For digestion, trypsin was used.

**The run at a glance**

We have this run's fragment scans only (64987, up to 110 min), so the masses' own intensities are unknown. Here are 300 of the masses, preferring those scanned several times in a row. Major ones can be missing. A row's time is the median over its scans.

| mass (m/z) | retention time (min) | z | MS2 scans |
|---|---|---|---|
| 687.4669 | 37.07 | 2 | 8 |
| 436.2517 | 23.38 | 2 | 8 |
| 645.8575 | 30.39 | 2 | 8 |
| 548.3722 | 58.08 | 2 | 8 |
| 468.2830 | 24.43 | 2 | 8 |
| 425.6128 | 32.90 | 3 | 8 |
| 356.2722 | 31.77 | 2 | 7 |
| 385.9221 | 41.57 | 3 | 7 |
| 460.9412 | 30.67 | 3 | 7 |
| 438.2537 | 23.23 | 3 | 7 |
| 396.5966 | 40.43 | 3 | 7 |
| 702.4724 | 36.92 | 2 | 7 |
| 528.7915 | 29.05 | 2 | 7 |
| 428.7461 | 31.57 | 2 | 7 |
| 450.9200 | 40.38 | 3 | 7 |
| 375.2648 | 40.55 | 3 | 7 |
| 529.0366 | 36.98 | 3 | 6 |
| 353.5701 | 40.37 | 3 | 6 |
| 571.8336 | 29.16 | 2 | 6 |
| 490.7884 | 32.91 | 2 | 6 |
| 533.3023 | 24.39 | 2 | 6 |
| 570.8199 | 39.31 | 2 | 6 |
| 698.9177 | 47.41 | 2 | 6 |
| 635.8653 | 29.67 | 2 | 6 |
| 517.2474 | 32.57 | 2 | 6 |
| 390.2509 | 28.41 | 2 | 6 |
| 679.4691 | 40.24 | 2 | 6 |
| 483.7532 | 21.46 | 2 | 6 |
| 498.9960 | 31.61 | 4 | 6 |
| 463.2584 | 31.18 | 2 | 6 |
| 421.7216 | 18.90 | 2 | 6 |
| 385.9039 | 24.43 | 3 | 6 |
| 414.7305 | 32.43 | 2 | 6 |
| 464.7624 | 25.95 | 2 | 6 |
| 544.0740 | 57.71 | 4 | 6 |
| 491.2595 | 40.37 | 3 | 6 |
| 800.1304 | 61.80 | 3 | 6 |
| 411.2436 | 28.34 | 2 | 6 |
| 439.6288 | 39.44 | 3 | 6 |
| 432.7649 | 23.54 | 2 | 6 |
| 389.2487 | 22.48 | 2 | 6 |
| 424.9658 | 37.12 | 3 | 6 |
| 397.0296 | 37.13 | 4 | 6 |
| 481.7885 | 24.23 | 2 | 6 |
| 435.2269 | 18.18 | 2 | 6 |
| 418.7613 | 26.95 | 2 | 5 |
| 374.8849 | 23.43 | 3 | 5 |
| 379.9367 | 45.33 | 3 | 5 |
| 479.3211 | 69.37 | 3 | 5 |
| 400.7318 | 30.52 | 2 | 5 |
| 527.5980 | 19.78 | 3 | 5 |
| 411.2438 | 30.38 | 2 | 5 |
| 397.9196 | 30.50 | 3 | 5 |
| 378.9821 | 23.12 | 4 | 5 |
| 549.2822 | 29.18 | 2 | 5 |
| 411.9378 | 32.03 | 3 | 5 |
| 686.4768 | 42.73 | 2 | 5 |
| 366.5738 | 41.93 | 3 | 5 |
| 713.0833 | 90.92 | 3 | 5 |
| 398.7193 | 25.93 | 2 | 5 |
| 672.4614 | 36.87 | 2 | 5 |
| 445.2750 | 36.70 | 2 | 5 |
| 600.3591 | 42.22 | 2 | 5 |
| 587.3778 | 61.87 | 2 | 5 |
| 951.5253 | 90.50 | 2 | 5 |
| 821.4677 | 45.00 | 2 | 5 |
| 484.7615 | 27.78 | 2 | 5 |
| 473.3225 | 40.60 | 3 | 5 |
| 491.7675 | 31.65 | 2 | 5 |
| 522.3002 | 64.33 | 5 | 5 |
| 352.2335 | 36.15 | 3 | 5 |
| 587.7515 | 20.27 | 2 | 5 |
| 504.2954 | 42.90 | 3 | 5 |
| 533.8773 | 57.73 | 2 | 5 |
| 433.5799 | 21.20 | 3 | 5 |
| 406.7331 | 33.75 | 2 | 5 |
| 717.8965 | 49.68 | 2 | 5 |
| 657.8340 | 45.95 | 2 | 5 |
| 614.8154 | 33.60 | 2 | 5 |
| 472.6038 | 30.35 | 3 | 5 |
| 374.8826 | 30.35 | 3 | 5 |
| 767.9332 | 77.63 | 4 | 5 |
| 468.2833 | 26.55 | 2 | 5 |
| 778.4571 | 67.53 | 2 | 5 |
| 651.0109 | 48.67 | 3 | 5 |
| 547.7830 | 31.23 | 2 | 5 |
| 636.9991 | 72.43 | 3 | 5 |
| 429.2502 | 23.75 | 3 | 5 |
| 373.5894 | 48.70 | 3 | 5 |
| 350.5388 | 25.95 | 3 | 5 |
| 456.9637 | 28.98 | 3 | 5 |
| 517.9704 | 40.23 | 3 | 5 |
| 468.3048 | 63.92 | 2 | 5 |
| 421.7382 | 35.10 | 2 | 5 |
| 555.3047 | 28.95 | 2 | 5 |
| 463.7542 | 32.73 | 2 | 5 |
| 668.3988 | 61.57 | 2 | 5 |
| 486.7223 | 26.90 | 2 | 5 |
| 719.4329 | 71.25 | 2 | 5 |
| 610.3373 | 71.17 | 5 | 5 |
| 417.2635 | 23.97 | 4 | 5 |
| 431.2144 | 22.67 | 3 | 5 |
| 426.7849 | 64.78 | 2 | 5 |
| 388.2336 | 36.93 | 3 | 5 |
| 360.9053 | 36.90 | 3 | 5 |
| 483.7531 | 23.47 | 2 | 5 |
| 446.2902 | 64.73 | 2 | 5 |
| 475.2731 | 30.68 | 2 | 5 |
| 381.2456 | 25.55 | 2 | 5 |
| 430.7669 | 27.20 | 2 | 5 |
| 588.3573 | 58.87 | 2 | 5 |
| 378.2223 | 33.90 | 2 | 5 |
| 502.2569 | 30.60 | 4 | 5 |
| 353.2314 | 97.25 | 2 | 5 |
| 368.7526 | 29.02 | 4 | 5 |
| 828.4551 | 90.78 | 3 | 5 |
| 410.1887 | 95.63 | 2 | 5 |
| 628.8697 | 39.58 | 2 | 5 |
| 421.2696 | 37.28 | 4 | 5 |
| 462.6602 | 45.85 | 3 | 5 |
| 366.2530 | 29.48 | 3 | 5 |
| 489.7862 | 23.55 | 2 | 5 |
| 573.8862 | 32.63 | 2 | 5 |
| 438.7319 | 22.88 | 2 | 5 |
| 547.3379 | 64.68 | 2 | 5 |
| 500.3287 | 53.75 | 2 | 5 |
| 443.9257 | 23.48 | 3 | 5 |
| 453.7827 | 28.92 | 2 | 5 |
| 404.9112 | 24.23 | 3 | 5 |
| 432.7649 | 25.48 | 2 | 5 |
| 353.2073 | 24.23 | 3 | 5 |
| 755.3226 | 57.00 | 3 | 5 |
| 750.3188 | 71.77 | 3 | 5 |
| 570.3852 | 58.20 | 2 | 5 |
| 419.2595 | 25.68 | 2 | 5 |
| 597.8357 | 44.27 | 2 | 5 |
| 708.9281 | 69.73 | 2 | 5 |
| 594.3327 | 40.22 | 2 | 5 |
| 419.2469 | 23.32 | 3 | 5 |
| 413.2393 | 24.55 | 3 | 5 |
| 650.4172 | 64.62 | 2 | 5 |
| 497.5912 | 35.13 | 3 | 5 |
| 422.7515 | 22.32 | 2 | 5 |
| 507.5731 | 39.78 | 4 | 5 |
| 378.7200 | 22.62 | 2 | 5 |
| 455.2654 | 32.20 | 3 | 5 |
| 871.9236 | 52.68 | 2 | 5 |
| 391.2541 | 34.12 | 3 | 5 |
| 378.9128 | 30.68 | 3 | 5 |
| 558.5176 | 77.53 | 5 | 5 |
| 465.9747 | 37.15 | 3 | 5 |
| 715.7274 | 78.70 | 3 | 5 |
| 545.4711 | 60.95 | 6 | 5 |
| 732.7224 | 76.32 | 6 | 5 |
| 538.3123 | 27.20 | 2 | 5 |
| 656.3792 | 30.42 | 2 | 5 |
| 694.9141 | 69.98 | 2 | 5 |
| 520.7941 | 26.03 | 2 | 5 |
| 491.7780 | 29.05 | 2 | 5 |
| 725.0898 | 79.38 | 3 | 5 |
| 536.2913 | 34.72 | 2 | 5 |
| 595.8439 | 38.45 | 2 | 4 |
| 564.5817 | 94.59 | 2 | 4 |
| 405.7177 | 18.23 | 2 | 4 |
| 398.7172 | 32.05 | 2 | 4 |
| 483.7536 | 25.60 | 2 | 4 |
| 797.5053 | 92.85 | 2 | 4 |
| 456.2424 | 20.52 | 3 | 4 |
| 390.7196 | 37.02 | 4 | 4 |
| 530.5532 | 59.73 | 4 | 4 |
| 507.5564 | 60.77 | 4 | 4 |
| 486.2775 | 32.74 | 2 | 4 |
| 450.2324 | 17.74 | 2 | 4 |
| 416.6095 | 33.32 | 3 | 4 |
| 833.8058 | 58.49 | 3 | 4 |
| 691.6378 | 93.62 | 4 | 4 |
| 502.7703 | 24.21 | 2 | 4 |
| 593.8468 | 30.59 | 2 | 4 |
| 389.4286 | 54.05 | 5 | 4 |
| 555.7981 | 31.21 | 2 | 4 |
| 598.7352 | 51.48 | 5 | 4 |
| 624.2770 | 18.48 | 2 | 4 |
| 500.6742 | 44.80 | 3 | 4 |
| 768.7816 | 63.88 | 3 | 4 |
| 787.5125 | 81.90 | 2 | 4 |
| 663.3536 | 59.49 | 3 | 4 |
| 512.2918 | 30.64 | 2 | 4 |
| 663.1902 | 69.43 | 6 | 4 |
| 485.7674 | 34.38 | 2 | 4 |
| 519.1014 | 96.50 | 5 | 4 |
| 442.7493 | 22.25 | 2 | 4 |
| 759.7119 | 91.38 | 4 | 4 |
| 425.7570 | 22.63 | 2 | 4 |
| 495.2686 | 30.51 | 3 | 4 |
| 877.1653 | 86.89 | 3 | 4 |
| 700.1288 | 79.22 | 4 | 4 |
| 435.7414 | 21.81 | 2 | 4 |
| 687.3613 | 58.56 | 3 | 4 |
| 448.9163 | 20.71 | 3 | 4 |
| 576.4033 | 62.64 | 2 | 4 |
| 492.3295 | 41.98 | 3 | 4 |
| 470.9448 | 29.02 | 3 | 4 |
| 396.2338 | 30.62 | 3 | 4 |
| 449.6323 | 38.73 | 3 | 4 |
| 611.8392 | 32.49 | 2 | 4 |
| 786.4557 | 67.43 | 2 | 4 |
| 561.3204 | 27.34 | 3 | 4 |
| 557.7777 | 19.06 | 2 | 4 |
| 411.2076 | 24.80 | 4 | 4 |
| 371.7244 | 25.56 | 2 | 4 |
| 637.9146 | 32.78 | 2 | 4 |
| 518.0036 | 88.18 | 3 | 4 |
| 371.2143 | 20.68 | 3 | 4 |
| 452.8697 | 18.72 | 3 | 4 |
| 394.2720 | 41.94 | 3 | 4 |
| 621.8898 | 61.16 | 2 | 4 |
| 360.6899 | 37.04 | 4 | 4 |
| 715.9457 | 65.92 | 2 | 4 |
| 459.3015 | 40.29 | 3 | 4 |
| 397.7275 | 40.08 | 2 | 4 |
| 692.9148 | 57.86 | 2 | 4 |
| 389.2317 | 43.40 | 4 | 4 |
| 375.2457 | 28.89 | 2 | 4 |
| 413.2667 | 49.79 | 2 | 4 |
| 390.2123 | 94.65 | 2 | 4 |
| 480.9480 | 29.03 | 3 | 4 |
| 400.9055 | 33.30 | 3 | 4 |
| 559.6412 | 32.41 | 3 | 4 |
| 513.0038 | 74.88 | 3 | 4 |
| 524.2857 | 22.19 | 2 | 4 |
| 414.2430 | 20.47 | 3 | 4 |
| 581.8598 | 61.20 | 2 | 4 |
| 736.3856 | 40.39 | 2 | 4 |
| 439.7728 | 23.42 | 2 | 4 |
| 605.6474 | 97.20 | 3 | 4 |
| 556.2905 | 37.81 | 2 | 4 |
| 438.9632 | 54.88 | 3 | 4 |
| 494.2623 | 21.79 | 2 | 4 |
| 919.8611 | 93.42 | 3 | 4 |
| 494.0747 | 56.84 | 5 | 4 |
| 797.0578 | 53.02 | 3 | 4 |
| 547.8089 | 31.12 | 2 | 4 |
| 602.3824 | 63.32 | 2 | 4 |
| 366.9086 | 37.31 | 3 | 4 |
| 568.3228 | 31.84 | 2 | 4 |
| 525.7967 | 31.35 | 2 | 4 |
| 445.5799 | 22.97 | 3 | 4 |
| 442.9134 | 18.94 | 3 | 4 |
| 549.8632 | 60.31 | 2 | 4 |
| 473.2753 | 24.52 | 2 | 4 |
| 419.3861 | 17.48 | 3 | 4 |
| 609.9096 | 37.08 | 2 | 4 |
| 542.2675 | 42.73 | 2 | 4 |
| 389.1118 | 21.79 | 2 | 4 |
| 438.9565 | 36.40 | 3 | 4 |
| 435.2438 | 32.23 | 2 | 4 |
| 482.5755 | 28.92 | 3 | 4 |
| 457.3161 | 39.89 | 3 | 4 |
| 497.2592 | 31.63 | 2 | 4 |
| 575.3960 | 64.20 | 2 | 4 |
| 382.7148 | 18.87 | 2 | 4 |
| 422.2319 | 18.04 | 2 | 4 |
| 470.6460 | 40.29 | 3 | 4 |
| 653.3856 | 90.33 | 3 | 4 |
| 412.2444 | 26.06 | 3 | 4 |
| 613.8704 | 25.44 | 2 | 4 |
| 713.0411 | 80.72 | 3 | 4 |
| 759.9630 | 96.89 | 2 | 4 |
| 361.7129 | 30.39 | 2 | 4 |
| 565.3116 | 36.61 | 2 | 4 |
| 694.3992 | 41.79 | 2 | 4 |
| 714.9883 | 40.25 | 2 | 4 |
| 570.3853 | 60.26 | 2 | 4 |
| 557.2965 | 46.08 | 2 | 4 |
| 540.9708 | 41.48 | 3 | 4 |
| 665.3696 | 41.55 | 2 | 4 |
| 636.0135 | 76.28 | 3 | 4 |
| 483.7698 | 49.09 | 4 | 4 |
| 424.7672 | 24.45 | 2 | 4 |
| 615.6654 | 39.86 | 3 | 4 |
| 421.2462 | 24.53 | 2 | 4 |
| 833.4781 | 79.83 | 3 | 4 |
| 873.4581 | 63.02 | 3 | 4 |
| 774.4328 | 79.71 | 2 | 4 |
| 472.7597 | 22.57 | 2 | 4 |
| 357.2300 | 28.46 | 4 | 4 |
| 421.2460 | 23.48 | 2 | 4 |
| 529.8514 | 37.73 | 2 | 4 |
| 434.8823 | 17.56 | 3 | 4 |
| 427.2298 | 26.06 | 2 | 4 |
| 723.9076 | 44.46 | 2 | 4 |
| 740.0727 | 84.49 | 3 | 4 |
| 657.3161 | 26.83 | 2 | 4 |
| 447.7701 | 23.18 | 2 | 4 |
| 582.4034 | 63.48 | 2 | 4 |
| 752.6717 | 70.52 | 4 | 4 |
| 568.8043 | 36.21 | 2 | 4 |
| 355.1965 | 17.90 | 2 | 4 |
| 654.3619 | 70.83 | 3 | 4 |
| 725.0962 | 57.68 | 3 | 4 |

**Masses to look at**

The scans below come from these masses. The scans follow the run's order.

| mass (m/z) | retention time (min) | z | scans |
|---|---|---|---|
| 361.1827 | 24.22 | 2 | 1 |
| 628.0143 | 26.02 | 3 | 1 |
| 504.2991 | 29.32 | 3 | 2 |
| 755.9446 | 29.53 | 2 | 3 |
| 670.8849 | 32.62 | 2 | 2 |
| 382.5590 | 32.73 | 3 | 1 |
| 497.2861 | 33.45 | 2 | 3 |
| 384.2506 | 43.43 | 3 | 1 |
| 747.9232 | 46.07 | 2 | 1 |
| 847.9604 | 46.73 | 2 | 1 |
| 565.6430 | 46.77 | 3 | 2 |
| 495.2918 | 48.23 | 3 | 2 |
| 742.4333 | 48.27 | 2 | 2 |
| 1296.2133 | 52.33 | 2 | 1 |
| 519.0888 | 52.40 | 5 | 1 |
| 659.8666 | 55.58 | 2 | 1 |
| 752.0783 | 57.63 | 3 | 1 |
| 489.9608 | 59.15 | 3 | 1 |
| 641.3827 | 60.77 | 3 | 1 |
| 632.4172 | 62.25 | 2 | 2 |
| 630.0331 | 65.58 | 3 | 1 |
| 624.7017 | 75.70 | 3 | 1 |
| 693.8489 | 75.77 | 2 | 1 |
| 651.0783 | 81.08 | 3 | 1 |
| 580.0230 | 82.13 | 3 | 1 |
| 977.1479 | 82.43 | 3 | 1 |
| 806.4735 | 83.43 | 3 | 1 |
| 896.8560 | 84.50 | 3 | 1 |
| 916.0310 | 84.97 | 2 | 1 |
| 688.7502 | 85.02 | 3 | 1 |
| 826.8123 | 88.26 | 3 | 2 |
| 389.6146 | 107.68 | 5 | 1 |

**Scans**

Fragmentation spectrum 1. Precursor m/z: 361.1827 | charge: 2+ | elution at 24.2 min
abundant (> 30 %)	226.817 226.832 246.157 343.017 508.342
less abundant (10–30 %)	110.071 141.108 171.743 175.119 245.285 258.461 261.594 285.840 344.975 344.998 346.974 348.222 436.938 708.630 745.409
Best candidate: no peptide assigned

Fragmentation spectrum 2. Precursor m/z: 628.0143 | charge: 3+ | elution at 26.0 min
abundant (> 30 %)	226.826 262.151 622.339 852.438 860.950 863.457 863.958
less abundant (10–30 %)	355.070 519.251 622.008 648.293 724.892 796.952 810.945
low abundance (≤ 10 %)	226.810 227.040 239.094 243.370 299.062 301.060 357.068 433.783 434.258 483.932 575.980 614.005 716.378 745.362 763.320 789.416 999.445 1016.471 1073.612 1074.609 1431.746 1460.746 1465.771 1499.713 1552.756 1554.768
Best candidate: (tmtpro)-EK(tmtpro)PRDEQESR, 99%
Interpreted peaks:
- parent-NH3+++, 622.339
- y2, 262.151
- b8++, 810.945
- y5, 648.293
- y9++, 724.892
- parent-H2O+++, 622.008
- y4, 519.251
- y6, 763.320
- y8-NH3, 999.445
- y9-NH3++, 716.378
- b1, 434.258
- b2++, 433.783
- y9-NH3, 1431.746
- y8, 1016.471

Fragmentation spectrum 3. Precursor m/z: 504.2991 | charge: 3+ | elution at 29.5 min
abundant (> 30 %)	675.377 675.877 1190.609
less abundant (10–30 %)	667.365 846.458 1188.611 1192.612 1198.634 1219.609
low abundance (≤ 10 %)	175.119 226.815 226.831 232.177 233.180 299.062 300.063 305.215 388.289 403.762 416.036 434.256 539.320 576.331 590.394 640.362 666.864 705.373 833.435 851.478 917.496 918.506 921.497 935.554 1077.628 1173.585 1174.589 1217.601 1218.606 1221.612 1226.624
Best candidate: (tmtpro)-EAAEQAK(tmtpro)R, 90%
Interpreted peaks:
- y1, 175.119
- b3, 576.331
- b4, 705.373
- y7++, 539.320
- y4++, 403.762
- b1, 434.256
- y2-NH3, 590.394
- y7, 1077.628
- tag ion, 305.215
- b5, 833.435
- y5, 935.554

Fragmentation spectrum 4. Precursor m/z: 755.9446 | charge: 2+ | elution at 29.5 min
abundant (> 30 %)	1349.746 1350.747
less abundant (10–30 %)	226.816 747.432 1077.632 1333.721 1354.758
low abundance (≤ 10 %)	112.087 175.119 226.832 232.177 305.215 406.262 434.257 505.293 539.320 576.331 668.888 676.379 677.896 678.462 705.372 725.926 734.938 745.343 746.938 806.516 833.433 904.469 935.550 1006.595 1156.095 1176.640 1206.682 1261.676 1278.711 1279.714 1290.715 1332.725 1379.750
Same neutral mass as scan 3, at another charge and at about the same time. Shared peaks include scan 3's b1, b3, b4, b5, y1, y7 and y7++.
Best candidate: (tmtpro)-EAAEQAK(tmtpro)R, 99%
Interpreted peaks:
- parent-NH3++, 747.432
- y7, 1077.632
- b1, 434.257
- y4, 806.516
- parent-H2O++, 746.938
- y6, 1006.595
- y7++, 539.320
- y1, 175.119
- b4, 705.372
- b6, 904.469
- b2, 505.293
- b7++, 668.888
- b5, 833.433
- b3, 576.331
- y3, 678.462
- tag ion, 305.215
- a1, 406.262
- Imm-R-NH3, 112.087

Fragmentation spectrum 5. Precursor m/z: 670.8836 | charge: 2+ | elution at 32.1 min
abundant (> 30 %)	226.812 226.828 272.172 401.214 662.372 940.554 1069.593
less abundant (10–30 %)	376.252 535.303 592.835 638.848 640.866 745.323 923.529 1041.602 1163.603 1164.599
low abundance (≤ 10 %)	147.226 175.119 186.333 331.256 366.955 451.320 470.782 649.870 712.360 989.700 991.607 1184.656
Best candidate: (tmtpro)-APRPVDEPR, 95%
Interpreted peaks:
- y2, 272.172
- b6, 940.554
- b7, 1069.593
- parent-NH3++, 662.372
- y3, 401.214
- a7, 1041.602
- b7++, 535.303
- b6-NH3, 923.529
- b1, 376.252
- y6, 712.360
- y1, 175.119
- b6++, 470.782

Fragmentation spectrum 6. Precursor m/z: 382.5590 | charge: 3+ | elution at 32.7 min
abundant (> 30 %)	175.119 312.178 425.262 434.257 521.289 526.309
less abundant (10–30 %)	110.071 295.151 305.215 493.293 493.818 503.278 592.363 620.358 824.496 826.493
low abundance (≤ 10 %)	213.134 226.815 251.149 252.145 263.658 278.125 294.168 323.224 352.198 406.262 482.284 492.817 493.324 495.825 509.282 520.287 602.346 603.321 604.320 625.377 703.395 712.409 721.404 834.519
Best candidate: (tmtpro)-ESVTIHR, 99%
Interpreted peaks:
- b2, 521.289
- y4, 526.309
- b1, 434.257
- y2, 312.178
- y3, 425.262
- y1, 175.119
- b2-H2O, 503.278
- b3, 620.358
- y2-NH3, 295.151
- tag ion, 305.215
- Imm-H, 110.071
- a3, 592.363
- a2, 493.293
- a1, 406.262
- b4, 721.404
- b4-H2O, 703.395
- y4-NH3, 509.282
- y6, 712.409
- y5, 625.377
- y4++, 263.658
- b3-H2O, 602.346
- int. TIH, 352.198
- y2-H2O, 294.168
- int. IH, 251.149
- y3++, 213.134

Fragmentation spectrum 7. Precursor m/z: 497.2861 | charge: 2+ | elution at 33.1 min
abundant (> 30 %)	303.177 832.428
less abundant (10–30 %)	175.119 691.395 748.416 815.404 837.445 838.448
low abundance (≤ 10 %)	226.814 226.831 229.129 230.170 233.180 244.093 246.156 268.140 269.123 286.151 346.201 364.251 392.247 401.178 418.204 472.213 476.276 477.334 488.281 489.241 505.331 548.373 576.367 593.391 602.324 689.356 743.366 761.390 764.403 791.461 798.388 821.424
Best candidate: (tmtpro)-SLADGAR, 99%
Interpreted peaks:
- y3, 303.177
- b4, 691.395
- y1, 175.119
- b5, 748.416
- b2, 505.331
- b3, 576.367
- b1, 392.247
- y3-NH3, 286.151
- y4-NH3, 401.178
- y5, 489.241
- parent-H2O++, 488.281
- y4, 418.204
- y2-NH3, 229.129
- int. ADG, 244.093
- y6, 602.324
- y5-NH3, 472.213
- y2, 246.156
- a3, 548.373
- a2, 477.334
- a1, 364.251

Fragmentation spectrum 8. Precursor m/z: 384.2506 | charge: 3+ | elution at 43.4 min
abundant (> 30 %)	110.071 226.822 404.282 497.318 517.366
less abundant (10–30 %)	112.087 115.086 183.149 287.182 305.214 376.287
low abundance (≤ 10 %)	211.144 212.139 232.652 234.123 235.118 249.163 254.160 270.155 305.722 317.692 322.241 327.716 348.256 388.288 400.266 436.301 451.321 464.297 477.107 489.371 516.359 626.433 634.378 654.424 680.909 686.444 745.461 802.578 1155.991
Best candidate: none found

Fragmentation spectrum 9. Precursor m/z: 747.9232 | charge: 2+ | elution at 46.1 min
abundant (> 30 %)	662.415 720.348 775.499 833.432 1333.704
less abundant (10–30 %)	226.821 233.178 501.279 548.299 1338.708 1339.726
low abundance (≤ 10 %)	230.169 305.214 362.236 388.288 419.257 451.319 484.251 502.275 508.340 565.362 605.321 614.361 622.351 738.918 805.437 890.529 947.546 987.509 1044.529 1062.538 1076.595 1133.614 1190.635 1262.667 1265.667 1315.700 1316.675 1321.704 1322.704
Best candidate: (tmtpro)-GGEGDLPGGK(tmtpro), 99%
Interpreted peaks:
- y4, 662.415
- b5, 720.348
- b6, 833.432
- y5, 775.499
- b3, 548.299
- y1, 451.319
- y7, 947.546
- tag ion, 305.214
- b1, 362.236
- y2, 508.340
- parent-H2O++, 738.918
- y3, 565.362
- a6, 805.437
- b8, 987.509
- b9, 1044.529
- b4, 605.321
- y9, 1133.614
- y6, 890.529
- b2, 419.257
- y8, 1076.595

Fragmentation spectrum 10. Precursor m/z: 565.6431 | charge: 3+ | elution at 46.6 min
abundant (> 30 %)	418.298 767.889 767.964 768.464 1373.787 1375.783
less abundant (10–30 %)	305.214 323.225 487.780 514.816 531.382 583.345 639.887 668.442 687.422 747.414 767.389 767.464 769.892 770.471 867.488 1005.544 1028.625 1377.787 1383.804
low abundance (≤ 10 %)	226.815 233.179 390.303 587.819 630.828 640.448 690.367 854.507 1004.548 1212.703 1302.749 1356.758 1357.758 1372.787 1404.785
Best candidate: (tmtpro)-SEAEARPTNFIR, 90%
Interpreted peaks:
- y8++, 487.780
- y6, 747.414
- tag ion, 305.214
- b9++, 630.828
- y10++, 587.819

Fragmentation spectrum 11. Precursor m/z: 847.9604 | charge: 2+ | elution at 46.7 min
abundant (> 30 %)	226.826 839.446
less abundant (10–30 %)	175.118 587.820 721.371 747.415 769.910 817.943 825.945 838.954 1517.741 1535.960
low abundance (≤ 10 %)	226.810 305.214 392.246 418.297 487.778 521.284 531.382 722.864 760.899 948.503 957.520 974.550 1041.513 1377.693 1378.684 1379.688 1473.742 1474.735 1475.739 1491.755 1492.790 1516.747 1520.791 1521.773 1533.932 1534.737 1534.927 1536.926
The same neutral mass as scan 10, at another charge and at about the same time. The peaks in common include scan 10's y6, y8++ and y10++.
Best candidate: (tmtpro)-SEAEARPTNFIR, 90%
Interpreted peaks:
- parent-NH3++, 839.446
- parent-H2O++, 838.954
- b4, 721.371
- y6, 747.415
- y10++, 587.820
- y1, 175.118
- y8, 974.550
- b11, 1520.791
- b6, 948.503
- y8++, 487.778
- b2, 521.284
- b11++, 760.899
- tag ion, 305.214
- y8-NH3, 957.520
- b1, 392.246

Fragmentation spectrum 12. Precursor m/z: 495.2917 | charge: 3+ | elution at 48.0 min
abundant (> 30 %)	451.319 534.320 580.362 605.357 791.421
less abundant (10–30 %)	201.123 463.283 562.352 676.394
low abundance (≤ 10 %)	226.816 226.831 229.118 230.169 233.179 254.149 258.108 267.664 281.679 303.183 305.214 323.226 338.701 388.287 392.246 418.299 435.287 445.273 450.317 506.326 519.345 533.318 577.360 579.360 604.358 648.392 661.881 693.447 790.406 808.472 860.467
Best candidate: (tmtpro)-SAAAADIEK(tmtpro), 99%
Interpreted peaks:
- b6, 791.421
- y2, 580.362
- b3, 534.320
- b4, 605.357
- y1, 451.319
- b2, 463.283
- y2-H2O, 562.352
- int. DI-CO, 201.123
- b5, 676.394
- y3, 693.447
- tag ion, 305.214
- b1, 392.246
- int. AAD, 258.108
- y2-H2O++, 281.679
- a4, 577.360
- y4, 808.472
- a3, 506.326
- int. DI, 229.118
- b2-H2O, 445.273
- a2, 435.287

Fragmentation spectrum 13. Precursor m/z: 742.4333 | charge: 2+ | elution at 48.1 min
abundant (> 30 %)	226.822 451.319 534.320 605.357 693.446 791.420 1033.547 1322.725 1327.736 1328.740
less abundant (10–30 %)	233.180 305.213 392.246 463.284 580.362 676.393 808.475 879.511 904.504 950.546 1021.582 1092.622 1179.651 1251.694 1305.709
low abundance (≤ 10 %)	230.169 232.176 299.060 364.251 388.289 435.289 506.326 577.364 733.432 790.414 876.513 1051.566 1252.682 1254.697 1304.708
The same neutral mass as scan 12, in a different charge state and at about the same time. The peaks in common include scan 12's b3, b4, b5, b6, y1, y2, y3 and y4.
Best candidate: (tmtpro)-SAAAADIEK(tmtpro), 99%
Interpreted peaks:
- b6, 791.420
- y1, 451.319
- y3, 693.446
- b4, 605.357
- b3, 534.320
- b8, 1033.547
- b1, 392.246
- b7, 904.504
- y2, 580.362
- b5, 676.393
- y4, 808.475
- b2, 463.284
- y6, 950.546
- y5, 879.511
- tag ion, 305.213
- y8, 1092.622
- y7, 1021.582
- a2, 435.289
- a4, 577.364
- parent-H2O++, 733.432
- a7, 876.513
- a1, 364.251
- a3, 506.326

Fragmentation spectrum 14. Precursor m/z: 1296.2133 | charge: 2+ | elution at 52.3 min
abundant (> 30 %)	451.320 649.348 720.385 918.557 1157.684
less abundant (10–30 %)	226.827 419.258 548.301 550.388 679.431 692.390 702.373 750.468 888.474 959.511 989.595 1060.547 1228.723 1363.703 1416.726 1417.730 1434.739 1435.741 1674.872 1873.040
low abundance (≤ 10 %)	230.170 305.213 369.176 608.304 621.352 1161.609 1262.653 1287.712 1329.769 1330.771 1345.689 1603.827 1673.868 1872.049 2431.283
Best candidate: (tmtpro)-NETAPAATTTTAPAAPAAEVK(tmtpro), 99%
Interpreted peaks:
- b4, 720.385
- y6, 918.557
- y9, 1157.684
- y1, 451.320
- b3, 649.348
- y2, 550.388
- b7, 959.511
- b12 iso1, 1435.741
- b2, 548.301
- y7, 989.595
- b12, 1434.739
- y4, 750.468
- y3, 679.431
- b6, 888.474
- a4, 692.390
- b1, 419.258
- y17 iso1, 1873.040
- b15 iso1, 1674.872
- b11, 1363.703
- y10, 1228.723
- b12-H2O iso1, 1417.730
- b12-H2O, 1416.726
- b4-H2O, 702.373
- b15, 1673.868
- y17, 1872.049
- b11-H2O, 1345.689
- b9, 1161.609
- b10, 1262.653
- tag ion, 305.213
- y11 iso1, 1330.771
- int. PAAE, 369.176
- y11, 1329.769
- a3, 621.352

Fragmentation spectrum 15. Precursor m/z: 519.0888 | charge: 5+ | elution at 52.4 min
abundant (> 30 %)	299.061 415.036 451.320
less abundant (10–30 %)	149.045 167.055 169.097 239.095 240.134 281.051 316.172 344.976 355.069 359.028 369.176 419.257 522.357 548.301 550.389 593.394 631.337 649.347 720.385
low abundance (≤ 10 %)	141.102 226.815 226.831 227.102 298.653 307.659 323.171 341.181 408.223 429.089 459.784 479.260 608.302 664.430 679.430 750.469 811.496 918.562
Same neutral mass as scan 14, in a different charge state and at about the same time. The peaks in common include scan 14's b2, b3, b4, y1, y2, y3, y4 and y6.
Best candidate: (tmtpro)-NETAPAATTTTAPAAPAAEVK(tmtpro), 90%
Interpreted peaks:
- y1, 451.320
- b4, 720.385
- int. APA, 240.134
- y2, 550.389
- b2, 548.301
- b3, 649.347
- b3-H2O, 631.337
- b1, 419.257
- int. PAAE, 369.176
- y4, 750.469
- y6++, 459.784
- y3, 679.430
- y6, 918.562
- int. PAAPA, 408.223
- int. TAPA, 341.181
- int. PAAPAA, 479.260

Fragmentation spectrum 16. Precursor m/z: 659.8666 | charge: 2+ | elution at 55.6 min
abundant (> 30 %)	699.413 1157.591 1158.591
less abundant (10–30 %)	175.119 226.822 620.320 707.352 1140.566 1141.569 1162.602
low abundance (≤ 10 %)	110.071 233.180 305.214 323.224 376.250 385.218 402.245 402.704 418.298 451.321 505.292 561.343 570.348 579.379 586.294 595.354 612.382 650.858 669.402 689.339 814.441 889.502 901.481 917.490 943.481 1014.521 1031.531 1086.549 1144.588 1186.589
Best candidate: (tmtpro)-AEDSPLGGLR, 99%
Interpreted peaks:
- y7, 699.413
- b3, 620.320
- b4, 707.352
- y1, 175.119
- y8, 814.441
- y6, 612.382
- b1, 376.250
- b8, 1031.531
- y4-NH3, 385.218
- b6, 917.490
- y6-NH3, 595.354
- y9, 943.481
- b2, 505.292
- parent-H2O++, 650.858
- tag ion, 305.214
- b4-H2O, 689.339
- y4, 402.245

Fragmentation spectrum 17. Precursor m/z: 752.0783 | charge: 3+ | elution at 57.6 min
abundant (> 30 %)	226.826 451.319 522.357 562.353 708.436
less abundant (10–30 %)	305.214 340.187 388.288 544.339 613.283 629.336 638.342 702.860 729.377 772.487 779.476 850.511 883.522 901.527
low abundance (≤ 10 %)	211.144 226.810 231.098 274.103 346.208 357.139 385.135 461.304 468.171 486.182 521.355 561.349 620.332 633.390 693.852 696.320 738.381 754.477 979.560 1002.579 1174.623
Best candidate: EK(tmtpro)PLETGDTEAAWAK(tmtpro), 99%
Interpreted peaks:
- y2, 522.357
- b2, 562.353
- y1, 451.319
- y3, 708.436
- y4, 779.476
- b5, 901.527
- y5, 850.511
- int. PLE, 340.187
- b4, 772.487
- tag ion, 305.214
- b2-H2O, 544.339
- int. PLETGD, 613.283
- b5-H2O, 883.522
- b10++, 702.860
- b11-H2O++, 729.377
- b9++, 638.342
- b9-H2O++, 629.336
- int. TGD, 274.103
- int. PL, 211.144
- b11++, 738.381
- int. ET, 231.098
- b4-H2O, 754.477
- y3-NH3++, 346.208
- b10-H2O++, 693.852
- b8, 1174.623
- y6, 979.560
- b6, 1002.579

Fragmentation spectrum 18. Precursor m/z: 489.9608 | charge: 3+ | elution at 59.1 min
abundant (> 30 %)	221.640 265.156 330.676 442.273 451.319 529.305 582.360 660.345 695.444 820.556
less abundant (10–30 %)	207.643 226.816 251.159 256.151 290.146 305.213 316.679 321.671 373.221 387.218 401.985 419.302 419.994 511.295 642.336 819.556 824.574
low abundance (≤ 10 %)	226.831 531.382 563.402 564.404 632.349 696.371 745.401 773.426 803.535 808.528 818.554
Best candidate: (tmtpro)-HSMILMK(tmtpro), 99%
Interpreted peaks:
- b2++, 265.156
- y1, 451.319
- y2, 582.360
- b2, 529.305
- b3, 660.345
- b3++, 330.676
- b1++, 221.640
- b1, 442.273
- y3, 695.444
- b3-H2O++, 321.671
- b2-H2O++, 256.151
- b4++, 387.218
- b2-H2O, 511.295
- tag ion, 305.213
- b3-H2O, 642.336
- b4, 773.426
- a3, 632.349
- y4, 808.528

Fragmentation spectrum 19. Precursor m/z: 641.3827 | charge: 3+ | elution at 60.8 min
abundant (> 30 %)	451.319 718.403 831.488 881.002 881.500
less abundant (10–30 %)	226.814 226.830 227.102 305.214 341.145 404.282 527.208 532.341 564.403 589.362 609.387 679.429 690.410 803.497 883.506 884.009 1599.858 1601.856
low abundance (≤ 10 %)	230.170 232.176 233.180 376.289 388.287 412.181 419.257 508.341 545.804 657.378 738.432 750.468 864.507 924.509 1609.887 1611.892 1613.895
Best candidate: (tmtpro)-NFK(tmtpro)WETGK(tmtpro), 99%
Interpreted peaks:
- y1, 451.319
- y3, 609.387
- tag ion, 305.214
- b5++, 657.378
- y5, 924.509
- y2, 508.341
- y4, 738.432
- b1, 419.257
Another precursor seems to contribute: (tmtpro)-VQGEIPENADLK(tmtpro) (3+), giving b2 532.341, y2 564.403, b3 589.362, y3 679.429, b4 718.403, y4 750.468, b5 831.488, y5 864.507

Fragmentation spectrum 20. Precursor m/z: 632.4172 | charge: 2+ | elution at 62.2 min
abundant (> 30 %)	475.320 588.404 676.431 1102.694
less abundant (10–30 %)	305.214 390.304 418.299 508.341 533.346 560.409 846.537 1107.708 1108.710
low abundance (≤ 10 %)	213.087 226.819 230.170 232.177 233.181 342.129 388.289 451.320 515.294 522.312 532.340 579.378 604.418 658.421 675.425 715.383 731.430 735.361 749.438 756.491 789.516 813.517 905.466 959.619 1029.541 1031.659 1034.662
Best candidate: (tmtpro)-LGLPAGK(tmtpro), 99%
Interpreted peaks:
- y4, 676.431
- b3, 588.404
- b2, 475.320
- b1, 418.299
- a3, 560.409
- y6, 846.537
- y2, 508.341
- tag ion, 305.214
- a1, 390.304
- y1, 451.320
- b5, 756.491
- y3, 579.378
- y5, 789.516
- y4-H2O, 658.421
- b6, 813.517

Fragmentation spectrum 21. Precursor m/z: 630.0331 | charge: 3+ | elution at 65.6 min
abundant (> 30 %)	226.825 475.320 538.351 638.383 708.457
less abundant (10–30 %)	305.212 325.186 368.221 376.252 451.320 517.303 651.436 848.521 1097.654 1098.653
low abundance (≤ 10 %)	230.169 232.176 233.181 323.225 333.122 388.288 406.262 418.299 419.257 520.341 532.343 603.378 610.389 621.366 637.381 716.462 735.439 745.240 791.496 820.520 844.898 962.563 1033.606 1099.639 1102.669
Best candidate: (tmtpro)-AVYPINAM(ox)GISK(tmtpro), 99%
Interpreted peaks:
- b3, 638.383
- y2, 538.351
- b2, 475.320
- y4, 708.457
- y1, 451.320
- b5, 848.521
- int. PIN, 325.186
- tag ion, 305.212
- b1, 376.252
- y3, 651.436
- b6, 962.563
- y5-CH4SO, 791.496
- a3, 610.389
- y2-H2O, 520.341
- a5, 820.520
- b4, 735.439
- b7, 1033.606
- int. NAM(ox), 333.122

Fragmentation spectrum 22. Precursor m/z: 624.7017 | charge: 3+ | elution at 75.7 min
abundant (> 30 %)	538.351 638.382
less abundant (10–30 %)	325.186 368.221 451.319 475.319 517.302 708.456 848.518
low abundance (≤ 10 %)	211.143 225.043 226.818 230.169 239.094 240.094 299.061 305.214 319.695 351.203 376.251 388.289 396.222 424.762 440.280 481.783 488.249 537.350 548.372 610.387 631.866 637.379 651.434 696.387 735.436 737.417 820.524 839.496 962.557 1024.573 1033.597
Relative to scan 21, this peptide measures about 15.99 Da lighter. Recurring here: that scan's b4, b5, b6, b7, y1, y2, y3 and y4.
Best candidate: (tmtpro)-AVYPINAMGISK(tmtpro), 99%
Interpreted peaks:
- b3, 638.382
- y2, 538.351
- b2, 475.319
- y4, 708.456
- int. PIN, 325.186
- y1, 451.319
- b5, 848.518
- y3, 651.434
- b1, 376.251
- y5, 839.496
- a3, 610.387
- int. PINA, 396.222
- b6, 962.557
- b7, 1033.597
- tag ion, 305.214
- int. PI, 211.143
- a5, 820.524
- int. YPIN, 488.249
- b4, 735.436
- y7, 1024.573

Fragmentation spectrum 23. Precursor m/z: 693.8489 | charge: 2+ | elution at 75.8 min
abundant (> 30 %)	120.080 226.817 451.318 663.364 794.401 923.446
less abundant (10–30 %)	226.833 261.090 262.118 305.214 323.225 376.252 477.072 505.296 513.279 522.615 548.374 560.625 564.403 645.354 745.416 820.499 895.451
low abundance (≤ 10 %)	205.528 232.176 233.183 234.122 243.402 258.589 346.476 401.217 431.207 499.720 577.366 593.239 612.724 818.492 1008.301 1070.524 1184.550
Best candidate: (tmtpro)-AEGTMEFNAL, 99%
Interpreted peaks:
- b6, 923.446
- b4, 663.364
- Imm-F, 120.080
- b5, 794.401
- b4-H2O, 645.354
- tag ion, 305.214
- b1, 376.252
- int. FN, 262.118
- b2, 505.296
- a6, 895.451
- int. ME, 261.090
- b7, 1070.524
- b8, 1184.550
- int. FN-CO, 234.122

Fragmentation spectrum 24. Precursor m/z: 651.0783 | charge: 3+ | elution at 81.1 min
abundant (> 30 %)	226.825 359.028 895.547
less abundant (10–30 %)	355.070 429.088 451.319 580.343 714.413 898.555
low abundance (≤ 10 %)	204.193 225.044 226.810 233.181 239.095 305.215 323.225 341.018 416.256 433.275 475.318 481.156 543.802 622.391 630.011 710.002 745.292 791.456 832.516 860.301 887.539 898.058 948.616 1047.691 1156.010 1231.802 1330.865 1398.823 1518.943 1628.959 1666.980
Best candidate: (tmtpro)-QSTVALVVEK(tmtpro)LR, 90%
Interpreted peaks:
- y8, 1231.802
- y11, 1518.943
- b5, 791.456
- b10++, 832.516
- y6, 1047.691
- y5, 948.616
- b1, 433.275
- tag ion, 305.215
- y9, 1330.865

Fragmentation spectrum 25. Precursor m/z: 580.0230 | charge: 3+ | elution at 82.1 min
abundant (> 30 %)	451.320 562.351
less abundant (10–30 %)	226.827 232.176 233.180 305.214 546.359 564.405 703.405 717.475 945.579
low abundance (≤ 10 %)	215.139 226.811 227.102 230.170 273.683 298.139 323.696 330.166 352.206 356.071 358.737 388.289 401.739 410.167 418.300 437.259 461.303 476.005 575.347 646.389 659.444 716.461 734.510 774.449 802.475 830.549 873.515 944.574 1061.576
Best candidate: (tmtpro)-GNVAGVAMGLIK(tmtpro), 99%
Interpreted peaks:
- y1, 451.320
- b5, 703.405
- tag ion, 305.214
- y2, 564.405
- b3, 575.347
- y4, 734.510
- b4, 646.389
- b6, 802.475
- b7, 873.515
- b9, 1061.576

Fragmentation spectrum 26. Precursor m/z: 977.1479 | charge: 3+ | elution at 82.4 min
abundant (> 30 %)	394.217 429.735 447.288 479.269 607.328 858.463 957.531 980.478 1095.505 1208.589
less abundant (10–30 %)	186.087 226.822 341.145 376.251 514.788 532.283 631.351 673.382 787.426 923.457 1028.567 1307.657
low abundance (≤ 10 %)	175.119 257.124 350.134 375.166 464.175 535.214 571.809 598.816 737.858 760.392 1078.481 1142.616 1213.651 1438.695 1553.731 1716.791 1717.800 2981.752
Best candidate: (tmtpro)-AAPENAVANAYDMVIN(deam)GYEVGGGSVR, 99%
Interpreted peaks:
- y11, 1095.505
- y12, 1208.589
- b6, 858.463
- b2, 447.288
- y10, 980.478
- b7, 957.531
- y6, 532.283
- b8, 1028.567
- b5, 787.426
- y7, 631.351
- b4, 673.382
- int. PEN, 341.145
- y13, 1307.657
- y9, 923.457
- b1, 376.251
- int. NA, 186.087
- y14, 1438.695
- y8, 760.392
- y11-NH3, 1078.481
- int. NAYD, 464.175
- y15, 1553.731
- int. ANA, 257.124
- y16 iso1, 1717.800
- y1, 175.119
- b9, 1142.616
- int. AYD, 350.134
- y16, 1716.791
- b10, 1213.651

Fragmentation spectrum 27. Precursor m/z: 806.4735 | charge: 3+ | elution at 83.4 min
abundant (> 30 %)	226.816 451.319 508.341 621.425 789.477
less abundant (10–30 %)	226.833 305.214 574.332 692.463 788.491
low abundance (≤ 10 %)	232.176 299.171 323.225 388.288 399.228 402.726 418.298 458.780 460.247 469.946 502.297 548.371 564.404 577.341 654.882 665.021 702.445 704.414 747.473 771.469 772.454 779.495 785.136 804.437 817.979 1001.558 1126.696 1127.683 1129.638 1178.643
Best candidate: (tmtpro)-DLLM(ox)SGAGLLPLHSQLK(tmtpro), 90%
Interpreted peaks:
- y1, 451.319
- y3, 692.463
- tag ion, 305.214
- y5++, 458.780
- b8-CH4SO, 1001.558
- y2, 564.404
- y4, 779.495
- parent-CH4SO+++, 785.136
- y7, 1126.696
- b9, 1178.643

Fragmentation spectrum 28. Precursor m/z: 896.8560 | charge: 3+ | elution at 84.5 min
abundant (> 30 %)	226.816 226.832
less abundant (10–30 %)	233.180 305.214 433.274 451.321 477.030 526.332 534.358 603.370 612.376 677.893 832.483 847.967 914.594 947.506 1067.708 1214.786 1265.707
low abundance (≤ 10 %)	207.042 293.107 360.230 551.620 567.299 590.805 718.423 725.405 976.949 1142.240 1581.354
Best candidate: (tmtpro)-QINATDWEVLFPSK(tmtpro)K(tmtpro), 90%
Interpreted peaks:
- y4, 1067.708
- b6, 947.506
- y1, 451.321
- b1, 433.274
- y4++, 534.358
- tag ion, 305.214
- b5, 832.483
- y5, 1214.786
- int. VLF, 360.230

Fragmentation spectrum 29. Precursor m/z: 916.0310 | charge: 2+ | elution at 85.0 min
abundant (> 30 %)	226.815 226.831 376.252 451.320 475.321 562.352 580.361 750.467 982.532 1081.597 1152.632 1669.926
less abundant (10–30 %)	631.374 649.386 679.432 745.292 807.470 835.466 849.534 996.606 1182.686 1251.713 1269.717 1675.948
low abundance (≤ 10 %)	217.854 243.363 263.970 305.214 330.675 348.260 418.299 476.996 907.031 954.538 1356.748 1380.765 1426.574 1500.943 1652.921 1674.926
Best candidate: (tmtpro)-AVSSWFVAVEK(tmtpro), 99%
Interpreted peaks:
- b6, 982.532
- b1, 376.252
- b7, 1081.597
- y2, 580.361
- y4, 750.467
- b2, 475.321
- b8, 1152.632
- y1, 451.320
- b3, 562.352
- y3, 679.432
- b5, 835.466
- b4, 649.386
- b4-H2O, 631.374
- y5, 849.534
- a5, 807.470
- y6, 996.606
- b9, 1251.713
- y7, 1182.686
- y8, 1269.717
- a1, 348.260
- y9, 1356.748
- tag ion, 305.214
- parent-H2O++, 907.031
- a6, 954.538

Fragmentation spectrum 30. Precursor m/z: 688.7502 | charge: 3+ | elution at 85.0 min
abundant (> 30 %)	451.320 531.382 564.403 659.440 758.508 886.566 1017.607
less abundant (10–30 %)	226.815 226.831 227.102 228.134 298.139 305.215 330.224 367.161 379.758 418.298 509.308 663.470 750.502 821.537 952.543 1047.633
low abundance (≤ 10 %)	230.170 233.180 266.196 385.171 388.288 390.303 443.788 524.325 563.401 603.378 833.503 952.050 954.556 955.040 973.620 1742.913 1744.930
Best candidate: (tmtpro)-LLQVQMPEASVLK(tmtpro), 99%
Interpreted peaks:
- b3, 659.440
- y2, 564.403
- b5, 886.566
- y1, 451.320
- b4, 758.508
- b2, 531.382
- b6, 1017.607
- b1, 418.298
- y7, 1047.633
- int. PE, 227.102
- y4, 750.502
- int. PEA, 298.139
- y3, 663.470
- tag ion, 305.215
- y5, 821.537
- int. QV, 228.134
- y7++, 524.325
- a1, 390.303
- int. PEAS, 385.171

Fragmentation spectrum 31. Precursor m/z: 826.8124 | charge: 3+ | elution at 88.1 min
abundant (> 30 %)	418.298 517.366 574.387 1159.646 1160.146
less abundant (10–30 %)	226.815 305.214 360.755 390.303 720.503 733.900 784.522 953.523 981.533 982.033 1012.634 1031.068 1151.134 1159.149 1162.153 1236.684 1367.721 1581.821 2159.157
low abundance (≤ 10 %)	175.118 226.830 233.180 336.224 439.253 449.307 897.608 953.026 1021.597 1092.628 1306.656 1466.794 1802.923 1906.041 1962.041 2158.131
Best candidate: (tmtpro)-LVGPLIDVMGSAGEDLK(tmtpro)R, 99%
Interpreted peaks:
- b1, 418.298
- b2, 517.366
- b3, 574.387
- y16++ iso1, 982.033
- y9, 1236.684
- b7, 1012.634
- b5, 784.522
- y16++, 981.533
- y11++, 733.900
- y10, 1367.721
- a1, 390.303
- y12, 1581.821
- y17++, 1031.068
- tag ion, 305.214
- y3++, 360.755
- y3, 720.503
- y15++ iso1, 953.523
- y11, 1466.794
- y1, 175.118
- y7, 1092.628
- y6, 1021.597
- b6, 897.608
- int. PLID, 439.253
- y15++, 953.026

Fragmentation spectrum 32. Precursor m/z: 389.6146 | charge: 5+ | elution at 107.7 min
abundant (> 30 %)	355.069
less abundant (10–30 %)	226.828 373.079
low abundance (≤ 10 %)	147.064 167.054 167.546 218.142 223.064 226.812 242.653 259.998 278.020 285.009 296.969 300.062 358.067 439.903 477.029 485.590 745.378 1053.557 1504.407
Best candidate: not identified

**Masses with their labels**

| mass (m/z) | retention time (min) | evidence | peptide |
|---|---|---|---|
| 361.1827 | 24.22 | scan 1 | no label |
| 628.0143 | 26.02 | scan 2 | (tmtpro)-EK(tmtpro)PRDEQESR |
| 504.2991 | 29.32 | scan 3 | (tmtpro)-EAAEQAK(tmtpro)R |
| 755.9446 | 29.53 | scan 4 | (tmtpro)-EAAEQAK(tmtpro)R |
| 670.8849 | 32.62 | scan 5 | (tmtpro)-APRPVDEPR |
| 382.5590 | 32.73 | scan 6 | (tmtpro)-ESVTIHR |
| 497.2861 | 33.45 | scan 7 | (tmtpro)-SLADGAR |
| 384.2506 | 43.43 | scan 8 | no label |
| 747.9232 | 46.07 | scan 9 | (tmtpro)-GGEGDLPGGK(tmtpro) |
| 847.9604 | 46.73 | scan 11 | (tmtpro)-SEAEARPTNFIR |
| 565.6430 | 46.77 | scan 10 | (tmtpro)-SEAEARPTNFIR |
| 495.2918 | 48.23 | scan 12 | (tmtpro)-SAAAADIEK(tmtpro) |
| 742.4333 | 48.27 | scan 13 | (tmtpro)-SAAAADIEK(tmtpro) |
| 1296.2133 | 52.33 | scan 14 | (tmtpro)-NETAPAATTTTAPAAPAAEVK(tmtpro) |
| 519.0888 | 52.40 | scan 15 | (tmtpro)-NETAPAATTTTAPAAPAAEVK(tmtpro) |
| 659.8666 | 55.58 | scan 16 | (tmtpro)-AEDSPLGGLR |
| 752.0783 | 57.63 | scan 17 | EK(tmtpro)PLETGDTEAAWAK(tmtpro) |
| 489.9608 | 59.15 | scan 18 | (tmtpro)-HSMILMK(tmtpro) |
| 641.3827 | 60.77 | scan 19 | (tmtpro)-NFK(tmtpro)WETGK(tmtpro) |
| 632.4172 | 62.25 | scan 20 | (tmtpro)-LGLPAGK(tmtpro) |
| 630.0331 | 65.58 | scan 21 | (tmtpro)-AVYPINAM(ox)GISK(tmtpro) |
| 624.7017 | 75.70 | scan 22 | (tmtpro)-AVYPINAMGISK(tmtpro) |
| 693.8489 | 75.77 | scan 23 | (tmtpro)-AEGTMEFNAL |
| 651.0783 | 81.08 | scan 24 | (tmtpro)-QSTVALVVEK(tmtpro)LR |
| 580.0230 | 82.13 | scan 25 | (tmtpro)-GNVAGVAMGLIK(tmtpro) |
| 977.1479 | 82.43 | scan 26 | (tmtpro)-AAPENAVANAYDMVIN(deam)GYEVGGGSVR |
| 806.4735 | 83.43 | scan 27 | (tmtpro)-DLLM(ox)SGAGLLPLHSQLK(tmtpro) |
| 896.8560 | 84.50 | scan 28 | (tmtpro)-QINATDWEVLFPSK(tmtpro)K(tmtpro) |
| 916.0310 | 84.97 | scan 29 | (tmtpro)-AVSSWFVAVEK(tmtpro) |
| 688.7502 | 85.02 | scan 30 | (tmtpro)-LLQVQMPEASVLK(tmtpro) |
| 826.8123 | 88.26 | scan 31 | (tmtpro)-LVGPLIDVMGSAGEDLK(tmtpro)R |
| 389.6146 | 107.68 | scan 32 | no label |